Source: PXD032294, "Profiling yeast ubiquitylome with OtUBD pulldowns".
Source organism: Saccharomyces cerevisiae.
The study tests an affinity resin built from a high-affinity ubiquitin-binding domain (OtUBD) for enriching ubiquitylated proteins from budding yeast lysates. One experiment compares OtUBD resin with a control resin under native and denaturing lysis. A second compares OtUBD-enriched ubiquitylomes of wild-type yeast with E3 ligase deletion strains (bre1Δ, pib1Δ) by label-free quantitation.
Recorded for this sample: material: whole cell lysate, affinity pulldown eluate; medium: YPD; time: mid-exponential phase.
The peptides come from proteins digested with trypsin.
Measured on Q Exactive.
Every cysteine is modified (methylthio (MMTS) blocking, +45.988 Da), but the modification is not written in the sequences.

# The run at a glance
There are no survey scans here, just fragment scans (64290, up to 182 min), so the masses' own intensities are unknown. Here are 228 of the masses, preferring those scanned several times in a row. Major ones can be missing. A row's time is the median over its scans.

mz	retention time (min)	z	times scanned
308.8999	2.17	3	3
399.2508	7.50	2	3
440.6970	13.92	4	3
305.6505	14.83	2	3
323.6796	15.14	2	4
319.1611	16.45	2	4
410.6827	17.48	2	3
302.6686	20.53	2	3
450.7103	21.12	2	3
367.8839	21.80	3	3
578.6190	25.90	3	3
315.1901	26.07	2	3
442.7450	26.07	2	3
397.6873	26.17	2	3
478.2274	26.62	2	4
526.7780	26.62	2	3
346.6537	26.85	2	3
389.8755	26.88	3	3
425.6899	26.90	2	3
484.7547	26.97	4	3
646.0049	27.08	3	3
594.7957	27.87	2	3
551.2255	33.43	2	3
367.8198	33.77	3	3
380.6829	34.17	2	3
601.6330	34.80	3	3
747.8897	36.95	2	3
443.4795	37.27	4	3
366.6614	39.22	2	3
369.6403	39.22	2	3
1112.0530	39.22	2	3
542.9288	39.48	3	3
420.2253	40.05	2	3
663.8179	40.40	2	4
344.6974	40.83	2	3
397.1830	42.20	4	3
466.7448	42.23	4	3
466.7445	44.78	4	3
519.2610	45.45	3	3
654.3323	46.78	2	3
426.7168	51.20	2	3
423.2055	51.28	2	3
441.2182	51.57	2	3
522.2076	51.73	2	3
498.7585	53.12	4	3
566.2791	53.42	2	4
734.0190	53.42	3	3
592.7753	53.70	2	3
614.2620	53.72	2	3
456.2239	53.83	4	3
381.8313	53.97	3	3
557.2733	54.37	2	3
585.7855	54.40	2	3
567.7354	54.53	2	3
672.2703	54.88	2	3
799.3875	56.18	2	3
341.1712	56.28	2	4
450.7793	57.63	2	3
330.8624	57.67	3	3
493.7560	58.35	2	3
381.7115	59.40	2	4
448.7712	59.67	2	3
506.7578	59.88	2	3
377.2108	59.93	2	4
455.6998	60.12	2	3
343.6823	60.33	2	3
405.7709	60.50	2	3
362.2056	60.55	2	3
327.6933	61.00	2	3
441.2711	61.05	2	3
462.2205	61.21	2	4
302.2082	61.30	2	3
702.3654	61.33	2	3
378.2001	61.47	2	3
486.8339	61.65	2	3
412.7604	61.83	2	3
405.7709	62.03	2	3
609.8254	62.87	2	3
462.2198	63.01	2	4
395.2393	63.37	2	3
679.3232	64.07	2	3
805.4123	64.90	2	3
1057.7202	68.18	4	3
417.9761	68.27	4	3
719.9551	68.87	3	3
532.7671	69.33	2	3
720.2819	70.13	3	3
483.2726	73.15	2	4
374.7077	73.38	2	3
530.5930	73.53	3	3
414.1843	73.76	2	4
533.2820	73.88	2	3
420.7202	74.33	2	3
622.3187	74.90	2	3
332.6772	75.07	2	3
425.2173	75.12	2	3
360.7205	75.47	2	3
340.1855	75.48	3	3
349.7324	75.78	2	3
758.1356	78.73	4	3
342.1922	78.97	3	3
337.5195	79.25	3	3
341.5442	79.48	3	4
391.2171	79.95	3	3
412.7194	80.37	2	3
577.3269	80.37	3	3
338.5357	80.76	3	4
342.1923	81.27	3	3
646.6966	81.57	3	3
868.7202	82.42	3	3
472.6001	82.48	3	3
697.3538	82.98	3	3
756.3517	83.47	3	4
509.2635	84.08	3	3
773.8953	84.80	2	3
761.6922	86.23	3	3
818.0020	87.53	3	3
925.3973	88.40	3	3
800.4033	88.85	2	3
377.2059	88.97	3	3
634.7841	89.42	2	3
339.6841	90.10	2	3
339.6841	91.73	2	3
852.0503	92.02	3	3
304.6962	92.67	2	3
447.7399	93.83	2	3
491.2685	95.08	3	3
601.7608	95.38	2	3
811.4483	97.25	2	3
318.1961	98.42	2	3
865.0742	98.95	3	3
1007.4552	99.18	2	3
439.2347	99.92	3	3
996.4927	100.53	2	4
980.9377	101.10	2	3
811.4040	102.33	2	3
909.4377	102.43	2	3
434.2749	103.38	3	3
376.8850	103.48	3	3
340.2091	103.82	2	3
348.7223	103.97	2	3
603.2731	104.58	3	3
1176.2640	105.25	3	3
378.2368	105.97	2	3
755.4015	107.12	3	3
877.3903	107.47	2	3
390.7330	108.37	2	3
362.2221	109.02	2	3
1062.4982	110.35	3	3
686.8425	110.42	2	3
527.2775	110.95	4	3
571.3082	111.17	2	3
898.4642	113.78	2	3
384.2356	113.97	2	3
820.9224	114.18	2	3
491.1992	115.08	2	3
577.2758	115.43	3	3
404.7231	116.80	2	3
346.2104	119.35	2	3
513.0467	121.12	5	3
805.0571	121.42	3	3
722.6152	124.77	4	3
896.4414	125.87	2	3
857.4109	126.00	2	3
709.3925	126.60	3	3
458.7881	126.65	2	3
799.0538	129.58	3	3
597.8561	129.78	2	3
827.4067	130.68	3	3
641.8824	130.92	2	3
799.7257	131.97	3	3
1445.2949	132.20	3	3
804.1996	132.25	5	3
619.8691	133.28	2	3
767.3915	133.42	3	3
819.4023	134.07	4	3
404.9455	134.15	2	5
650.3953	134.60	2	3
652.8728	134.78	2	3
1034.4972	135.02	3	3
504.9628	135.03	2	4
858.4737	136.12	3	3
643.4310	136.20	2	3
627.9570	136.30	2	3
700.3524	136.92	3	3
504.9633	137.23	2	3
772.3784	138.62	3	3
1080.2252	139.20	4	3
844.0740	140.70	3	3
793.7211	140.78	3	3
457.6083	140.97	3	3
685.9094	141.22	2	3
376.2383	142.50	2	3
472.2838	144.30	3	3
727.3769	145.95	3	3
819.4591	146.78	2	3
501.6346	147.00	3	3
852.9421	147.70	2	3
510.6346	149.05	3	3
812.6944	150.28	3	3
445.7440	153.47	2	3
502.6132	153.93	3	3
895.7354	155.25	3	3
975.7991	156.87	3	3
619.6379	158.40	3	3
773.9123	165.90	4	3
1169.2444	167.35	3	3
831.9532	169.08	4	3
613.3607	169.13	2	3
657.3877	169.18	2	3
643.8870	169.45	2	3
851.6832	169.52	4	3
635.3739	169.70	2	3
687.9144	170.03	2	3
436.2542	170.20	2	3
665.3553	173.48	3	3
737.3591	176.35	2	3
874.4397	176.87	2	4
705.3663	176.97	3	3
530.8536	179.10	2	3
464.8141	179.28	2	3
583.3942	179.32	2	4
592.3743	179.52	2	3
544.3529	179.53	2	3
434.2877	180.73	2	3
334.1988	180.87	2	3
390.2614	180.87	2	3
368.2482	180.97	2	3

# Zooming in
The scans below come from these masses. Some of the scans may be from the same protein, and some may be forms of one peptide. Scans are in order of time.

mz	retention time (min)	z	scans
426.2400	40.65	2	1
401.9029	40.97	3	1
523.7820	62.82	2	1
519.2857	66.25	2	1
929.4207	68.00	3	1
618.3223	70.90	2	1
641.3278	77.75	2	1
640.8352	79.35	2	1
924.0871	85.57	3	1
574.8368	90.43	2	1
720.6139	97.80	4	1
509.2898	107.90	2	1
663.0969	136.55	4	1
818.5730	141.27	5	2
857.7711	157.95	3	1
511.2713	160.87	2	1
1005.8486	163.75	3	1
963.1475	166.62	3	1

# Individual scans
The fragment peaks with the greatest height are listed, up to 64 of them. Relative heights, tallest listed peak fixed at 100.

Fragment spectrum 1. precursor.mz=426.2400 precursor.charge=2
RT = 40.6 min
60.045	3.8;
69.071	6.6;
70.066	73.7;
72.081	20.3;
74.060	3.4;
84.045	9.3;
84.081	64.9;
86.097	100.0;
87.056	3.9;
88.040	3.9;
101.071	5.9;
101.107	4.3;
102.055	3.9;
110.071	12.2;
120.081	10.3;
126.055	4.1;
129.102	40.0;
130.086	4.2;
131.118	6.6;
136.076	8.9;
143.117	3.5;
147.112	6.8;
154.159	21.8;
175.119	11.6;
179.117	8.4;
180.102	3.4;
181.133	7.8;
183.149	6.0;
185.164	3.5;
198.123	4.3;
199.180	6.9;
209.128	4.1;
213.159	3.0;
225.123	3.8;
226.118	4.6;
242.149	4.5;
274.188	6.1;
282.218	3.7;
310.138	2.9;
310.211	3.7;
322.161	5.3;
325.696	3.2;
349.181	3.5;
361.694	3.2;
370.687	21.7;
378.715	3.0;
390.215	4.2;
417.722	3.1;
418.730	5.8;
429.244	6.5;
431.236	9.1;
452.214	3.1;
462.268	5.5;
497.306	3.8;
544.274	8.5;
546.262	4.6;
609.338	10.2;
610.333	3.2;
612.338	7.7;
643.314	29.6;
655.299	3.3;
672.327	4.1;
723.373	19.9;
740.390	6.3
Ions assigned: 86.097: L/I immonium | 84.081: K-NH3 immonium | 723.373: y6 | 175.119: y1 | 120.081: F immonium | 609.338: y5 | 462.268: y4 | 226.118: b2-NH3 | 101.107: a1 | 390.215: b3 | 87.056: N immonium | 60.045: S immonium | 349.181: y3 | 417.722: parent-NH3(2+)
Suggested sequence: KNFLSSR
Match confidence: 0.99

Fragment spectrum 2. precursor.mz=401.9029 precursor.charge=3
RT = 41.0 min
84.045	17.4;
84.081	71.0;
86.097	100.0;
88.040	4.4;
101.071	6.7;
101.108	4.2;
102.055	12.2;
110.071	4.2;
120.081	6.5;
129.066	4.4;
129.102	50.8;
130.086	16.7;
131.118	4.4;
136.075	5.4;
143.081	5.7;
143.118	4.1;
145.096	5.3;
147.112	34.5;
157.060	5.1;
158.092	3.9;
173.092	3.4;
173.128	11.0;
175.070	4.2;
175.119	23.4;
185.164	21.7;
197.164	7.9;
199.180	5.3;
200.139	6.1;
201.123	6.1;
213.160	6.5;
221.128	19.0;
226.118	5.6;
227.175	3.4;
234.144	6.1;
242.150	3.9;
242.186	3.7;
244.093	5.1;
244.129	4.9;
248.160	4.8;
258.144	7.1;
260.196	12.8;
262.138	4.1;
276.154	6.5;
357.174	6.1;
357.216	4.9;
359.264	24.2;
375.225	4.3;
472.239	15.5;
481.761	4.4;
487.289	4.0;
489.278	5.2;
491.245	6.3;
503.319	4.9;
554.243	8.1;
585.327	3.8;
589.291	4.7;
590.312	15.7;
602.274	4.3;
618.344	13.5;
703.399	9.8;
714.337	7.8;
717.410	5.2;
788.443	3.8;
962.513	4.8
Ions assigned: 86.097: L/I immonium | 84.081: K-NH3 immonium | 129.102: y1-H2O | 147.112: y1 | 130.086: y1-NH3 | 472.239: internal DKLD | 618.344: y5 | 258.144: internal SAV | 717.410: y6 | 503.319: y4 | 244.129: y2-H2O | 357.216: y3-H2O | 962.513: y9 | 481.761: y9(2+) | 88.040: D immonium | 375.225: y3 | 101.108: a1 | 262.138: y2 | 487.289: b5 | 788.443: y7 | 242.186: b2
Suggested sequence: KISSAVDKLDK
Match confidence: 0.99

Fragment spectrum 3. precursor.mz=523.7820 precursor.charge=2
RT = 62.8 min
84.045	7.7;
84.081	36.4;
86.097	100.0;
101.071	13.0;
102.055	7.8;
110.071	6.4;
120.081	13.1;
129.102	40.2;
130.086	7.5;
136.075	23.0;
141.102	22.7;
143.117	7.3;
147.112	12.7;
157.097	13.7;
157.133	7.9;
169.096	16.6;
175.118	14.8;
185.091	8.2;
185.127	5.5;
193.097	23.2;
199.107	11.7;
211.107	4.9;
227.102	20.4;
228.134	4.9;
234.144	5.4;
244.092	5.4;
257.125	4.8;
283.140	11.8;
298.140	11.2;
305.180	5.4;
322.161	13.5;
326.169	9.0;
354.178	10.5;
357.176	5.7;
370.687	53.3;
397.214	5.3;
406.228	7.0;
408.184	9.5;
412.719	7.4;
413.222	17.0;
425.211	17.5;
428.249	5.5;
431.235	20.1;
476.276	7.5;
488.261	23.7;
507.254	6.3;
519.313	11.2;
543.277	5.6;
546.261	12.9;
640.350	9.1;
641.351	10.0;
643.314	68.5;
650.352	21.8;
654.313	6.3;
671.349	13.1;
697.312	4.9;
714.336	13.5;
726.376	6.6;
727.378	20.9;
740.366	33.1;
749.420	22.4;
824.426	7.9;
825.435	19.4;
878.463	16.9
Ions assigned: 86.097: L/I immonium | 129.102: y1-H2O | 84.081: K-NH3 immonium | 488.261: y9(2+) | 141.102: a2 | 749.420: y7 | 650.352: y6 | 878.463: y8 | 169.096: b2 | 147.112: y1 | 298.140: b3 | 519.313: y5 | 326.169: internal PEV | 102.055: E immonium | 84.045: E-H2O immonium | 130.086: y1-NH3 | 406.228: y4 | 305.180: y3
Suggested sequence: APEVMLTSAK
Match confidence: 0.99

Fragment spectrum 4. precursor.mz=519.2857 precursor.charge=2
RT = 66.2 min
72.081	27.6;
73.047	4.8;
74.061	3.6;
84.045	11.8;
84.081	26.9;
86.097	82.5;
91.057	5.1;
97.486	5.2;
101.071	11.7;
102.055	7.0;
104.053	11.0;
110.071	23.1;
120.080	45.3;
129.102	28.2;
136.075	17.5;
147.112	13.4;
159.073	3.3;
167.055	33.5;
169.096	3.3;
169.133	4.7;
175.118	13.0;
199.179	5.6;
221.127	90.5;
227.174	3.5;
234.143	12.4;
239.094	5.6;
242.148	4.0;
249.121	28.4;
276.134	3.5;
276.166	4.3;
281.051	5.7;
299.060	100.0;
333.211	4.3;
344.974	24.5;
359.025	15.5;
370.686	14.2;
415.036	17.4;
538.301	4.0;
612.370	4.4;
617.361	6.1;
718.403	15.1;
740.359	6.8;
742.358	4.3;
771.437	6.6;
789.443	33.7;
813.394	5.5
Ions assigned: 221.127: a2 | 86.097: L/I immonium | 120.080: F immonium | 789.443: y8 | 249.121: b2 | 129.102: y1-H2O | 72.081: V immonium | 84.081: K-NH3 immonium | 718.403: y7 | 147.112: y1 | 234.143: y2 | 771.437: y8-H2O | 617.361: y6 | 333.211: y3 | 74.061: a1
Suggested sequence: TFATGNLVSK
Match confidence: 0.99

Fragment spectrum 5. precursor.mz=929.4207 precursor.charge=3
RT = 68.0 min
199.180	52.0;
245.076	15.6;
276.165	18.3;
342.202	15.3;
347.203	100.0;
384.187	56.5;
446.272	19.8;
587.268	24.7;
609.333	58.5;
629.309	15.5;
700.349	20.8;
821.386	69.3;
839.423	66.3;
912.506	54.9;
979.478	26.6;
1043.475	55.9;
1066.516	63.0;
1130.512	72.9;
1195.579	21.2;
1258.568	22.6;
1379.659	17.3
Ions assigned: 347.203: y3 | 1130.512: y10 | 821.386: y15(2+) | 839.423: y7 | 1066.516: y10-CH4SO | 609.333: y5 | 384.187: internal PTGQ | 1043.475: y9 | 199.180: a2 | 979.478: y9-CH4SO | 1258.568: y11 | 700.349: b7 | 446.272: y4 | 276.165: y2 | 1379.659: y13-CH4SO | 245.076: internal DE | 629.309: b6 | 342.202: b3
Suggested sequence: IIDESAADNSEPTGQQSGM[Oxidation]TEYVATR
Match confidence: 0.90

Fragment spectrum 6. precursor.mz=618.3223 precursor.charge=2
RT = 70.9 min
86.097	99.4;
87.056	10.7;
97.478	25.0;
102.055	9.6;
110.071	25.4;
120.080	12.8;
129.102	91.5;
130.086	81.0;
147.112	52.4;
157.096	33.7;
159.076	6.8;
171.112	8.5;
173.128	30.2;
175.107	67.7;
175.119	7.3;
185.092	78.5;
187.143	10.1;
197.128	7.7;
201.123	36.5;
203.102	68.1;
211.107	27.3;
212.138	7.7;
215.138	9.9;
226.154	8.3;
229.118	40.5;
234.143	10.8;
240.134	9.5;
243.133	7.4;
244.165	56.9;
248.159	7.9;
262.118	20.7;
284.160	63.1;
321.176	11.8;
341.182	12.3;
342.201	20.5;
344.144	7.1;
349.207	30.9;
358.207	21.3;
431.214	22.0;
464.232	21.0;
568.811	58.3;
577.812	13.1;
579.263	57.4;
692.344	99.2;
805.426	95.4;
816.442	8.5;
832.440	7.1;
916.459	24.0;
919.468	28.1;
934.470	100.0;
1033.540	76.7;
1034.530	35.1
Ions assigned: 934.470: y8 | 86.097: L/I immonium | 692.344: y6 | 805.426: y7 | 129.102: y1-H2O | 130.086: y1-NH3 | 185.092: b2-H2O | 1033.540: y9 | 203.102: b2 | 175.107: a2 | 284.160: b3-H2O | 579.263: y5 | 147.112: y1 | 229.118: internal VE | 201.123: internal TV | 349.207: y3 | 173.128: internal TV-CO | 211.107: internal VE-H2O | 916.459: y8-H2O | 431.214: b4 | 464.232: y4 | 342.201: internal VEI | 215.138: internal EI-CO | 102.055: E immonium | 248.159: y2 | 243.133: internal EI | 344.144: internal IDD
Suggested sequence: TTVEIIDDTTK
Match confidence: 0.99

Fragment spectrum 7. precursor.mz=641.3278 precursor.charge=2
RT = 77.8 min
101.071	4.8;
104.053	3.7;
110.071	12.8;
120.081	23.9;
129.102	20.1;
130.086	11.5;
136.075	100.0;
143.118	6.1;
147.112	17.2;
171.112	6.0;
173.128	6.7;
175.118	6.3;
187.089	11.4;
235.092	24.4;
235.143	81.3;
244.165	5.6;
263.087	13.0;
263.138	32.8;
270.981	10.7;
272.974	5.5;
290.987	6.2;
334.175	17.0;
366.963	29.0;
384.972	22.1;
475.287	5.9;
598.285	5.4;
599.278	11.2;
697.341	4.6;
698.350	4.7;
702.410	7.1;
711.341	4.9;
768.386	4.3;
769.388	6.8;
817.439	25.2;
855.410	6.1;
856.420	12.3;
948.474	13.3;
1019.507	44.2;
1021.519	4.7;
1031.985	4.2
Ions assigned: 136.075: Y immonium | 235.143: a2 | 1019.507: y9 | 263.138: b2 | 817.439: y7 | 129.102: y1-H2O | 147.112: y1 | 334.175: b3 | 948.474: y8 | 130.086: y1-NH3 | 702.410: y6 | 143.118: internal VA-CO | 171.112: internal VA | 475.287: y4 | 101.071: Q immonium | 104.053: M immonium
Suggested sequence: YVAMN[Deamidated]NIQSIK
Match confidence: 0.95

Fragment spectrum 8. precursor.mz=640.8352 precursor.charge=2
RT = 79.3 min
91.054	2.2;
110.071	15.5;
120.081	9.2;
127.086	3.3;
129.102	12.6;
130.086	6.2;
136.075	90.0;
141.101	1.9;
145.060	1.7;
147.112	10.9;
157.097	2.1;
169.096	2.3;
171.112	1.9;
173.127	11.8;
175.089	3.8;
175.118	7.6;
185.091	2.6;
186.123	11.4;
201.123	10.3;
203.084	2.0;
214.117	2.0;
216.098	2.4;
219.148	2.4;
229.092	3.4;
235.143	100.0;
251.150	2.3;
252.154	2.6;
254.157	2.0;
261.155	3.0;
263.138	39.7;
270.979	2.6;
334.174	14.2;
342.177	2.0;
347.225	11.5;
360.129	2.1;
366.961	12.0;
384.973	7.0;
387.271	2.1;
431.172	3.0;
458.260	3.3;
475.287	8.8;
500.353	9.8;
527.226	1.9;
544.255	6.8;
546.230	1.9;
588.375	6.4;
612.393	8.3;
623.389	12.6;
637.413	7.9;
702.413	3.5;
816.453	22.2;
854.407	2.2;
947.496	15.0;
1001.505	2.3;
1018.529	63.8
Relative to scan 7, this peptide measures about 0.99 Da lighter. The peaks in common include that scan's b2, b3, y1, y4 and y6. Shifted by that mass: that scan's y7 to 816.453, y8 to 947.496, y9 to 1018.529.
Ions assigned: 235.143: a2 | 136.075: Y immonium | 1018.529: y9 | 263.138: b2 | 816.453: y7 | 947.496: y8 | 334.174: b3 | 129.102: y1-H2O | 173.127: internal SI-CO | 347.225: y3 | 147.112: y1 | 201.123: internal SI | 475.287: y4 | 588.375: y5 | 130.086: y1-NH3 | 175.089: internal AM-CO | 702.413: y6 | 229.092: internal NN | 458.260: y4-NH3 | 431.172: internal AMNN | 216.098: internal QS | 1001.505: y9-NH3 | 360.129: internal MNN | 342.177: internal NNI | 203.084: internal AM | 171.112: internal VA
Suggested sequence: YVAMNNIQSIK
Match confidence: 0.99

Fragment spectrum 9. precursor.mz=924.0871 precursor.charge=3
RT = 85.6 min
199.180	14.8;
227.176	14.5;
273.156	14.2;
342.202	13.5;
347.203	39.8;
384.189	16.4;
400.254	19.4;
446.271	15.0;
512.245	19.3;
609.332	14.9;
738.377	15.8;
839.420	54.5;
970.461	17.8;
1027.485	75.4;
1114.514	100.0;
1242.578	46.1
Against scan 5, this peptide measures about 16.00 Da lighter. Shared peaks include that scan's b3, y3, y4, y5 and y7. Shifted by that mass: that scan's y9 to 1027.485, y10 to 1114.514, y11 to 1242.578.
Ions assigned: 1114.514: y10 | 1027.485: y9 | 839.420: y7 | 1242.578: y11 | 347.203: y3 | 512.245: internal PTGQQ | 970.461: y8 | 384.189: internal PTGQ | 738.377: y6 | 446.271: y4 | 609.332: y5 | 199.180: a2 | 227.176: b2 | 342.202: b3
Suggested sequence: IIDESAADNSEPTGQQSGMTEYVATR
Match confidence: 0.90

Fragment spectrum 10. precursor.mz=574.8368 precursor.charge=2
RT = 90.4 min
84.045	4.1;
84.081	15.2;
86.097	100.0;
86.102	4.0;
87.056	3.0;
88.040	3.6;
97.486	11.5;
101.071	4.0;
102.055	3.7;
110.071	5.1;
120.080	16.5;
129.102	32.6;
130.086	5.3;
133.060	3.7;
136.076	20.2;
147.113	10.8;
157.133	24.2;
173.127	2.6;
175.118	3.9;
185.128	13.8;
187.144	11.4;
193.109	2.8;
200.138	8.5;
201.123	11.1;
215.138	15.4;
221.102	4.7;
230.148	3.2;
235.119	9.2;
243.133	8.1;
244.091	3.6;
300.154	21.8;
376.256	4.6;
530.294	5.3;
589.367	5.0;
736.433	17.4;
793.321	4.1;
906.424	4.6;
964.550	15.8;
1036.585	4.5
Ions assigned: 86.097: L/I immonium | 129.102: y1-H2O | 157.133: a2 | 300.154: b3 | 736.433: y6 | 120.080: F immonium | 964.550: y8 | 84.081: K-NH3 immonium | 185.128: b2 | 201.123: internal VT | 147.113: y1 | 130.086: y1-NH3 | 589.367: y5 | 376.256: y3 | 88.040: D immonium | 230.148: internal TK | 87.056: N immonium | 173.127: internal VT-CO
Suggested sequence: LADIFNVTKK
Match confidence: 0.99

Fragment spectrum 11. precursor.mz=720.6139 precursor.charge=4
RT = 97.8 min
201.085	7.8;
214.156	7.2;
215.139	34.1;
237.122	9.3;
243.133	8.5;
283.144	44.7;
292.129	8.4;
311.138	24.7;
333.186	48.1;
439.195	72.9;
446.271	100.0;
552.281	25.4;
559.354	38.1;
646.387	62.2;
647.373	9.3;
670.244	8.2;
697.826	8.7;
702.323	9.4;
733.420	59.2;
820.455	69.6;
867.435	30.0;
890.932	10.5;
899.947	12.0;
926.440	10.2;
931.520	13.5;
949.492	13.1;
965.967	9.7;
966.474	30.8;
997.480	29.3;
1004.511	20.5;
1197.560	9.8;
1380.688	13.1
Ions assigned: 446.271: y4 | 439.195: b3 | 820.455: y8 | 646.387: y6 | 733.420: y7 | 333.186: y3 | 283.144: a2 | 559.354: y5 | 552.281: b4 | 311.138: b2 | 949.492: y9 | 899.947: b17-H2O(2+) | 926.440: b8-H2O | 965.967: b18(2+) | 292.129: internal YQ
Suggested sequence: FYQIPGTHRPSSAISSSNESSSLLSAR
Match confidence: 0.90

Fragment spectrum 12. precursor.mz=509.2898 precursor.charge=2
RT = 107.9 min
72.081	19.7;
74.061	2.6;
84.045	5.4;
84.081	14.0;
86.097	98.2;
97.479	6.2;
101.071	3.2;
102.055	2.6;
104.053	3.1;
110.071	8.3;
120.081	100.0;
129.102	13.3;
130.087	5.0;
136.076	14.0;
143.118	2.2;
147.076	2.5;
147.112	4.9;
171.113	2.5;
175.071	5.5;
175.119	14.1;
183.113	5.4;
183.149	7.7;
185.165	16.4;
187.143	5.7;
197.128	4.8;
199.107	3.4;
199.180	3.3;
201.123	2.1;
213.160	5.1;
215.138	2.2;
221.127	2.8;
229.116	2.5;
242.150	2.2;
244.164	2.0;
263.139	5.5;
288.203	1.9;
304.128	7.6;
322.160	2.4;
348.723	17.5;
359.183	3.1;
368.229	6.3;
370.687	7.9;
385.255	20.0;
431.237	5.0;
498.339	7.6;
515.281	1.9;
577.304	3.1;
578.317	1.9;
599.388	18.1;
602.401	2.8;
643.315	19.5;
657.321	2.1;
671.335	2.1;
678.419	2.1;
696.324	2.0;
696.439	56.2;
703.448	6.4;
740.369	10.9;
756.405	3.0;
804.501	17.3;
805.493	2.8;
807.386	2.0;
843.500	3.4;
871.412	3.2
Ions assigned: 120.081: F immonium | 86.097: L/I immonium | 696.439: y6 | 385.255: y3 | 599.388: y5 | 348.723: y6(2+) | 175.119: y1 | 304.128: b3-H2O | 498.339: y4 | 368.229: y3-NH3 | 187.143: internal TI-CO | 175.071: b2 | 197.128: internal TI-H2O | 199.107: internal PT | 843.500: y7 | 74.061: T immonium | 147.076: a2 | 171.113: internal PT-CO | 215.138: internal TI | 288.203: y2
Suggested sequence: SSFPTIPLR
Match confidence: 0.99

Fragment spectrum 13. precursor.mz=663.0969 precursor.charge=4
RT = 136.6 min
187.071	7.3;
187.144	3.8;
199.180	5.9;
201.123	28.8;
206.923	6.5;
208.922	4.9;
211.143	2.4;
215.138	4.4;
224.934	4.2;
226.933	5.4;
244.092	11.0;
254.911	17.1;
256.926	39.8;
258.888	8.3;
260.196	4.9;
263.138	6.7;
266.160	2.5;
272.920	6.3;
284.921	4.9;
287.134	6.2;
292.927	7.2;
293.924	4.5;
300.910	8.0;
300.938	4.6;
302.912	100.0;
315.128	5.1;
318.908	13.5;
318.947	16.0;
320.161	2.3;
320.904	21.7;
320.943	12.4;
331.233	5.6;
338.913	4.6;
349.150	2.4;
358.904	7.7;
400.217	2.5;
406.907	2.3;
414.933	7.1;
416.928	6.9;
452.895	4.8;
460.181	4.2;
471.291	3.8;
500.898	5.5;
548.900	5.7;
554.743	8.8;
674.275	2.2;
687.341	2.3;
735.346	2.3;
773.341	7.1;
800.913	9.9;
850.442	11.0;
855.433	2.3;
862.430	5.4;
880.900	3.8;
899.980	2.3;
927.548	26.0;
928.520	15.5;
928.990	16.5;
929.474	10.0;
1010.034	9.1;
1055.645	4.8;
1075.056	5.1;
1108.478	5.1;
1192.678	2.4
Ions assigned: 201.123: b2 | 927.548: y9 | 850.442: y16(2+) | 929.474: b10-H2O | 800.913: y15(2+) | 331.233: y3 | 260.196: y2 | 1055.645: y10 | 899.980: y17(2+)
Suggested sequence: SLLGEGAYGVVCSATHKPTGEIVAIK via the M+3 peak
Match confidence: 0.90

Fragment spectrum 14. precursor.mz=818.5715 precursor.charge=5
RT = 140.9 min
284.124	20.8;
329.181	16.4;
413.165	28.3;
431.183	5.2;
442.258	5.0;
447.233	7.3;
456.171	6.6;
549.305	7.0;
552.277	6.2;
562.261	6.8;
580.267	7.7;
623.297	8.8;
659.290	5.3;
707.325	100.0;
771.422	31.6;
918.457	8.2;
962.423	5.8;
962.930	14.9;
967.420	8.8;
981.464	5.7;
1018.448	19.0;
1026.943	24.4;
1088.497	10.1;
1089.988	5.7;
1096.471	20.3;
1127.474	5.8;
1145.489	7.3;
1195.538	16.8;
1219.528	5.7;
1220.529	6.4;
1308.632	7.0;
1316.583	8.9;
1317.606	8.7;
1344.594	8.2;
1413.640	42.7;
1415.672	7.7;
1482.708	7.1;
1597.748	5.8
Ions assigned: 707.325: y11(2+) | 1413.640: y11 | 413.165: internal EPEG | 1026.943: b17(2+) | 284.124: internal PEG | 1018.448: b17-NH3(2+) | 962.930: b16(2+) 13C | 1316.583: y10 | 623.297: internal PEGEPI | 967.420: y7-H2O | 580.267: b5 | 447.233: y3 | 1482.708: b12 | 562.261: y4 | 456.171: internal PNDE | 1220.529: y9 13C | 552.277: a5 | 962.423: b16(2+) | 1597.748: b13 | 1219.528: y9
Suggested sequence: EALEHPYLQTYHDPNDEPEGEPIPPSFFEFDHYK via the M+1 peak
Match confidence: 0.90

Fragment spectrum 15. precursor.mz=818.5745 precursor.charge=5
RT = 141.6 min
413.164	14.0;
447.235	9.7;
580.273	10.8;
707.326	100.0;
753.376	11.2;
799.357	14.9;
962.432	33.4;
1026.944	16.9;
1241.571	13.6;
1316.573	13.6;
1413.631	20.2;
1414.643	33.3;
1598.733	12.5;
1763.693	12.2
Ions assigned: 707.326: y11(2+) | 962.432: b16(2+) | 1414.643: y11 13C | 1413.631: y11 | 1026.944: b17(2+) | 799.357: b13(2+) | 413.164: internal EPEG | 1316.573: y10 | 580.273: b5 | 447.235: y3
Suggested sequence: EALEHPYLQTYHDPNDEPEGEPIPPSFFEFDHYK via the M+1 peak
Match confidence: 0.60
Other possibilities: none of these, probability 0.40

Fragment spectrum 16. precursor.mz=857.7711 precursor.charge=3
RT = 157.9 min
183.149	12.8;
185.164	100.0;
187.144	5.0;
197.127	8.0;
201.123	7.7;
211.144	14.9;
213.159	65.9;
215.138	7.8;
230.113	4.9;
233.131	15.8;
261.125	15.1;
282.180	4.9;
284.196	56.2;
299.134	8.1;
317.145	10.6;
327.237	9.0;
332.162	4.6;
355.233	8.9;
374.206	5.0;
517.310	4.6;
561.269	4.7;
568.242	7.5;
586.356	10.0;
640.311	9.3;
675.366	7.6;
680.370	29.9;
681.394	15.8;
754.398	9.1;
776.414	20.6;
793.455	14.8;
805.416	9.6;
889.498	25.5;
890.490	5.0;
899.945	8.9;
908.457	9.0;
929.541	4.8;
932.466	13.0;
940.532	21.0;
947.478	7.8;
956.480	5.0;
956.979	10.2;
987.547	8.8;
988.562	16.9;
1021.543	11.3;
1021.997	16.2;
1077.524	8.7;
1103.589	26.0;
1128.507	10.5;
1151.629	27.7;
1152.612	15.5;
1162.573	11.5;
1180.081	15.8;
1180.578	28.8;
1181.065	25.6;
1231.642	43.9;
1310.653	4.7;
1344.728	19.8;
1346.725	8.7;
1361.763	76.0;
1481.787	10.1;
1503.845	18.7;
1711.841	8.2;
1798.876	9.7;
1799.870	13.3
Ions assigned: 185.164: a2 | 213.159: b2 | 1231.642: y9 | 680.370: y5 | 1180.578: y19(2+) 13C | 1103.589: y8 | 940.532: y7 | 1344.728: y10 | 1021.997: y16(2+) | 1180.081: y19(2+) | 793.455: y6 | 1799.870: y14 13C | 317.145: internal STQ | 956.979: y15(2+) 13C | 1481.787: y11 | 1798.876: y14 | 899.945: y14(2+) | 1077.524: y17-NH3(2+) | 1711.841: y13 | 299.134: internal STQ-H2O | 947.478: y15-H2O(2+) | 956.480: y15(2+) | 282.180: b3-H2O | 517.310: y4 | 332.162: internal MLS
Suggested sequence: VISTQMLSDDHIQYFIYQTLR
Match confidence: 0.99

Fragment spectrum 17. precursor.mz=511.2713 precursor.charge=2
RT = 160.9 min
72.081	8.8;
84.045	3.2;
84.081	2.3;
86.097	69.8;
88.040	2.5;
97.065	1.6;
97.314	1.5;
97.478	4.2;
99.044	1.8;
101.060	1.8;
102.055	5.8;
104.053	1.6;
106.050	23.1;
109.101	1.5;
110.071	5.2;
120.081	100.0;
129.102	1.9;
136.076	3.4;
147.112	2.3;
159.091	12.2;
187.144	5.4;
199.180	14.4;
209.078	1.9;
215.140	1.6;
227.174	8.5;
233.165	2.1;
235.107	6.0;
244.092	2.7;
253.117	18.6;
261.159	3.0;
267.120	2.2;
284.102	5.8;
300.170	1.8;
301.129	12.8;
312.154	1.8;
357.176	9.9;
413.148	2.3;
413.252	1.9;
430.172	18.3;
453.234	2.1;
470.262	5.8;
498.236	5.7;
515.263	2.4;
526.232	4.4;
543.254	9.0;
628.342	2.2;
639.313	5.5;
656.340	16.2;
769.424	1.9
Ions assigned: 120.081: F immonium | 86.097: L/I immonium | 106.050: y1 | 253.117: y2 | 430.172: internal WNE | 656.340: b5 | 199.180: a2 | 301.129: internal WN | 159.091: W immonium | 357.176: internal NEI | 543.254: internal IWNE | 227.174: b2 | 235.107: y2-H2O | 102.055: E immonium | 639.313: b5-NH3 | 84.045: E-H2O immonium | 261.159: internal IF | 244.092: internal NE | 88.040: y1-H2O | 628.342: a5 | 233.165: internal IF-CO | 413.252: b3 | 769.424: b6 | 300.170: internal IW
Suggested sequence: LIWNEIFS
Match confidence: 0.99

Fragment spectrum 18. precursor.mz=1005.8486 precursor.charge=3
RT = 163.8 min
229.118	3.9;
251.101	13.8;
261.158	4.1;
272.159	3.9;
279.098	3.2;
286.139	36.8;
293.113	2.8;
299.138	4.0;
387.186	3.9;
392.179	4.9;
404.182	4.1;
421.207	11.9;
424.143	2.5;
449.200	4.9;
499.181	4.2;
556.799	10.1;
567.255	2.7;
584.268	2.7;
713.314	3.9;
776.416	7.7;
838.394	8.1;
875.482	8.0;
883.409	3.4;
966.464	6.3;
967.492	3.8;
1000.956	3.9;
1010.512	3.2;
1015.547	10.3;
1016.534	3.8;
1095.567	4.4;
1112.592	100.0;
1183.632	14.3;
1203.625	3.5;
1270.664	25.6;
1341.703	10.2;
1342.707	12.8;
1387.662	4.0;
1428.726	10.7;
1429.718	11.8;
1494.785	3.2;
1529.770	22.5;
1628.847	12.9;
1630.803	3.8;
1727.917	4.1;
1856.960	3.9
Ions assigned: 1112.592: y10 | 286.139: b3 | 1270.664: y12 | 1529.770: y15 | 1183.632: y11 | 251.101: internal DY-CO | 1628.847: y16 | 1342.707: y13 13C | 421.207: a4 | 1429.718: y14 13C | 1428.726: y14 | 1015.547: y9 | 1341.703: y13 | 556.799: y10(2+) | 449.200: b4 | 392.179: internal LDY | 1095.567: y10-NH3 | 1727.917: y17 | 1387.662: b12 | 229.118: internal LD | 1856.960: y18 | 713.314: b6 | 272.159: internal TGL | 883.409: b8 | 1010.512: y19(2+) | 279.098: internal DY | 293.113: internal YE
Suggested sequence: GLDYYTGLIYEVVTSASAPPENASELKK
Match confidence: 0.99

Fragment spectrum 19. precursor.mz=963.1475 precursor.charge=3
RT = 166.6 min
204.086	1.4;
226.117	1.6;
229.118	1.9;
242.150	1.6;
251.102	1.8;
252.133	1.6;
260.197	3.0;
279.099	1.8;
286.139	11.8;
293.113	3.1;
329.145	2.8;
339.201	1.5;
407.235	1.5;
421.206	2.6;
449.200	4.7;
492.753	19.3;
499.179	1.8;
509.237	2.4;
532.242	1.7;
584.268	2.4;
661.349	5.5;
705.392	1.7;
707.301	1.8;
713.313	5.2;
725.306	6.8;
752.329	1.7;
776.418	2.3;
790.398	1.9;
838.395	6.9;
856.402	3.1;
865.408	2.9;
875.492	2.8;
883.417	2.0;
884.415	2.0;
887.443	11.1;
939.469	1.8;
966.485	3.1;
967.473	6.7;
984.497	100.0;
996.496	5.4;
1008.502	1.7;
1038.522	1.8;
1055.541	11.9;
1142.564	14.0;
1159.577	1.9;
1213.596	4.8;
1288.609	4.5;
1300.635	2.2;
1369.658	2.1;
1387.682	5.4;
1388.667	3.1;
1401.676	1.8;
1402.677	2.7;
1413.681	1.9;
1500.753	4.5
Against scan 18, the neutral mass is about 128.10 Da lighter. Shared peaks include that scan's b3, b4, b6, b8 and b12. Shifted by that mass, divided by the ion's charge: that scan's y9 to 887.443 (y8 here), y10 to 984.497 (y9 here), y10(2+) to 492.753 (y9(2+) here), y11 to 1055.541 (y10 here), y12 to 1142.564 (y11 here).
Ions assigned: 984.497: y9 | 492.753: y9(2+) | 1142.564: y11 | 1055.541: y10 | 286.139: b3 | 887.443: y8 | 967.473: y9-NH3 | 661.349: y6 | 996.496: b9 | 1387.682: b12 | 713.313: b6 | 1213.596: y12 | 449.200: b4 | 1288.609: b11 | 1500.753: y15 | 293.113: internal YE | 966.485: y9-H2O | 260.197: y2 | 865.408: b8-H2O | 1402.677: y14 13C | 421.206: a4 | 509.237: internal PPENA | 1300.635: y13 | 1369.658: b12-H2O | 884.415: b8 13C | 883.417: b8 | 790.398: y7 | 1159.577: b10 | 229.118: internal LD | 279.099: internal DY | 1038.522: y10-NH3 | 251.102: internal DY-CO | 1401.676: y14 | 752.329: b7-H2O
Suggested sequence: GLDYYTGLIYEVVTSASAPPENASELK
Match confidence: 0.99

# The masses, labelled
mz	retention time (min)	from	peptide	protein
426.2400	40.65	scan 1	KNFLSSR	ZRT3
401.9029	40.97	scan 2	KISSAVDKLDK	HTS1
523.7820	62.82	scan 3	APEVMLTSAK	FUS3
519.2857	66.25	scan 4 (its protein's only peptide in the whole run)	TFATGNLVSK	MEC1 (rests on one peptide)
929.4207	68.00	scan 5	IIDESAADNSEPTGQQSGM[Oxidation]TEYVATR	FUS3
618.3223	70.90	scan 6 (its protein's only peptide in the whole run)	TTVEIIDDTTK	WHI3 (rests on one peptide)
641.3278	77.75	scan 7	YVAMN[Deamidated]NIQSIK	HTS1
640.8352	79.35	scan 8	YVAMNNIQSIK	HTS1
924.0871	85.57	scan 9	IIDESAADNSEPTGQQSGMTEYVATR	FUS3
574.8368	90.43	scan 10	LADIFNVTKK	CDS1
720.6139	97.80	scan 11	FYQIPGTHRPSSAISSSNESSSLLSAR	VHC1
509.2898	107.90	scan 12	SSFPTIPLR	NUG1
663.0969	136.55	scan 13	SLLGEGAYGVVCSATHKPTGEIVAIK via the M+3 peak	FUS3
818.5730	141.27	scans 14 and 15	EALEHPYLQTYHDPNDEPEGEPIPPSFFEFDHYK via the M+1 peak	FUS3
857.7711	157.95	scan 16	VISTQMLSDDHIQYFIYQTLR	FUS3
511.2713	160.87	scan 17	LIWNEIFS	FUS3
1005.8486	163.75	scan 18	GLDYYTGLIYEVVTSASAPPENASELKK	HTS1
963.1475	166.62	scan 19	GLDYYTGLIYEVVTSASAPPENASELK	HTS1

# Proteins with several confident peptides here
- Scans 2, 7, 8, 18 and 19: 4 peptides of Histidine--tRNA ligase, mitochondrial (HTS1, P07263). These scans cover residues 137-147, 232-242 and 327-354 of its 546 residues.
- Scans 3, 5, 9, 13, 14, 16 and 17: 6 peptides of Mitogen-activated protein kinase FUS3 (FUS3, P16892). These scans cover residues 17-42, 103-123, 161-186, 190-199, 302-335 and 346-353 of its 353 residues. Scan 15 may belong here too.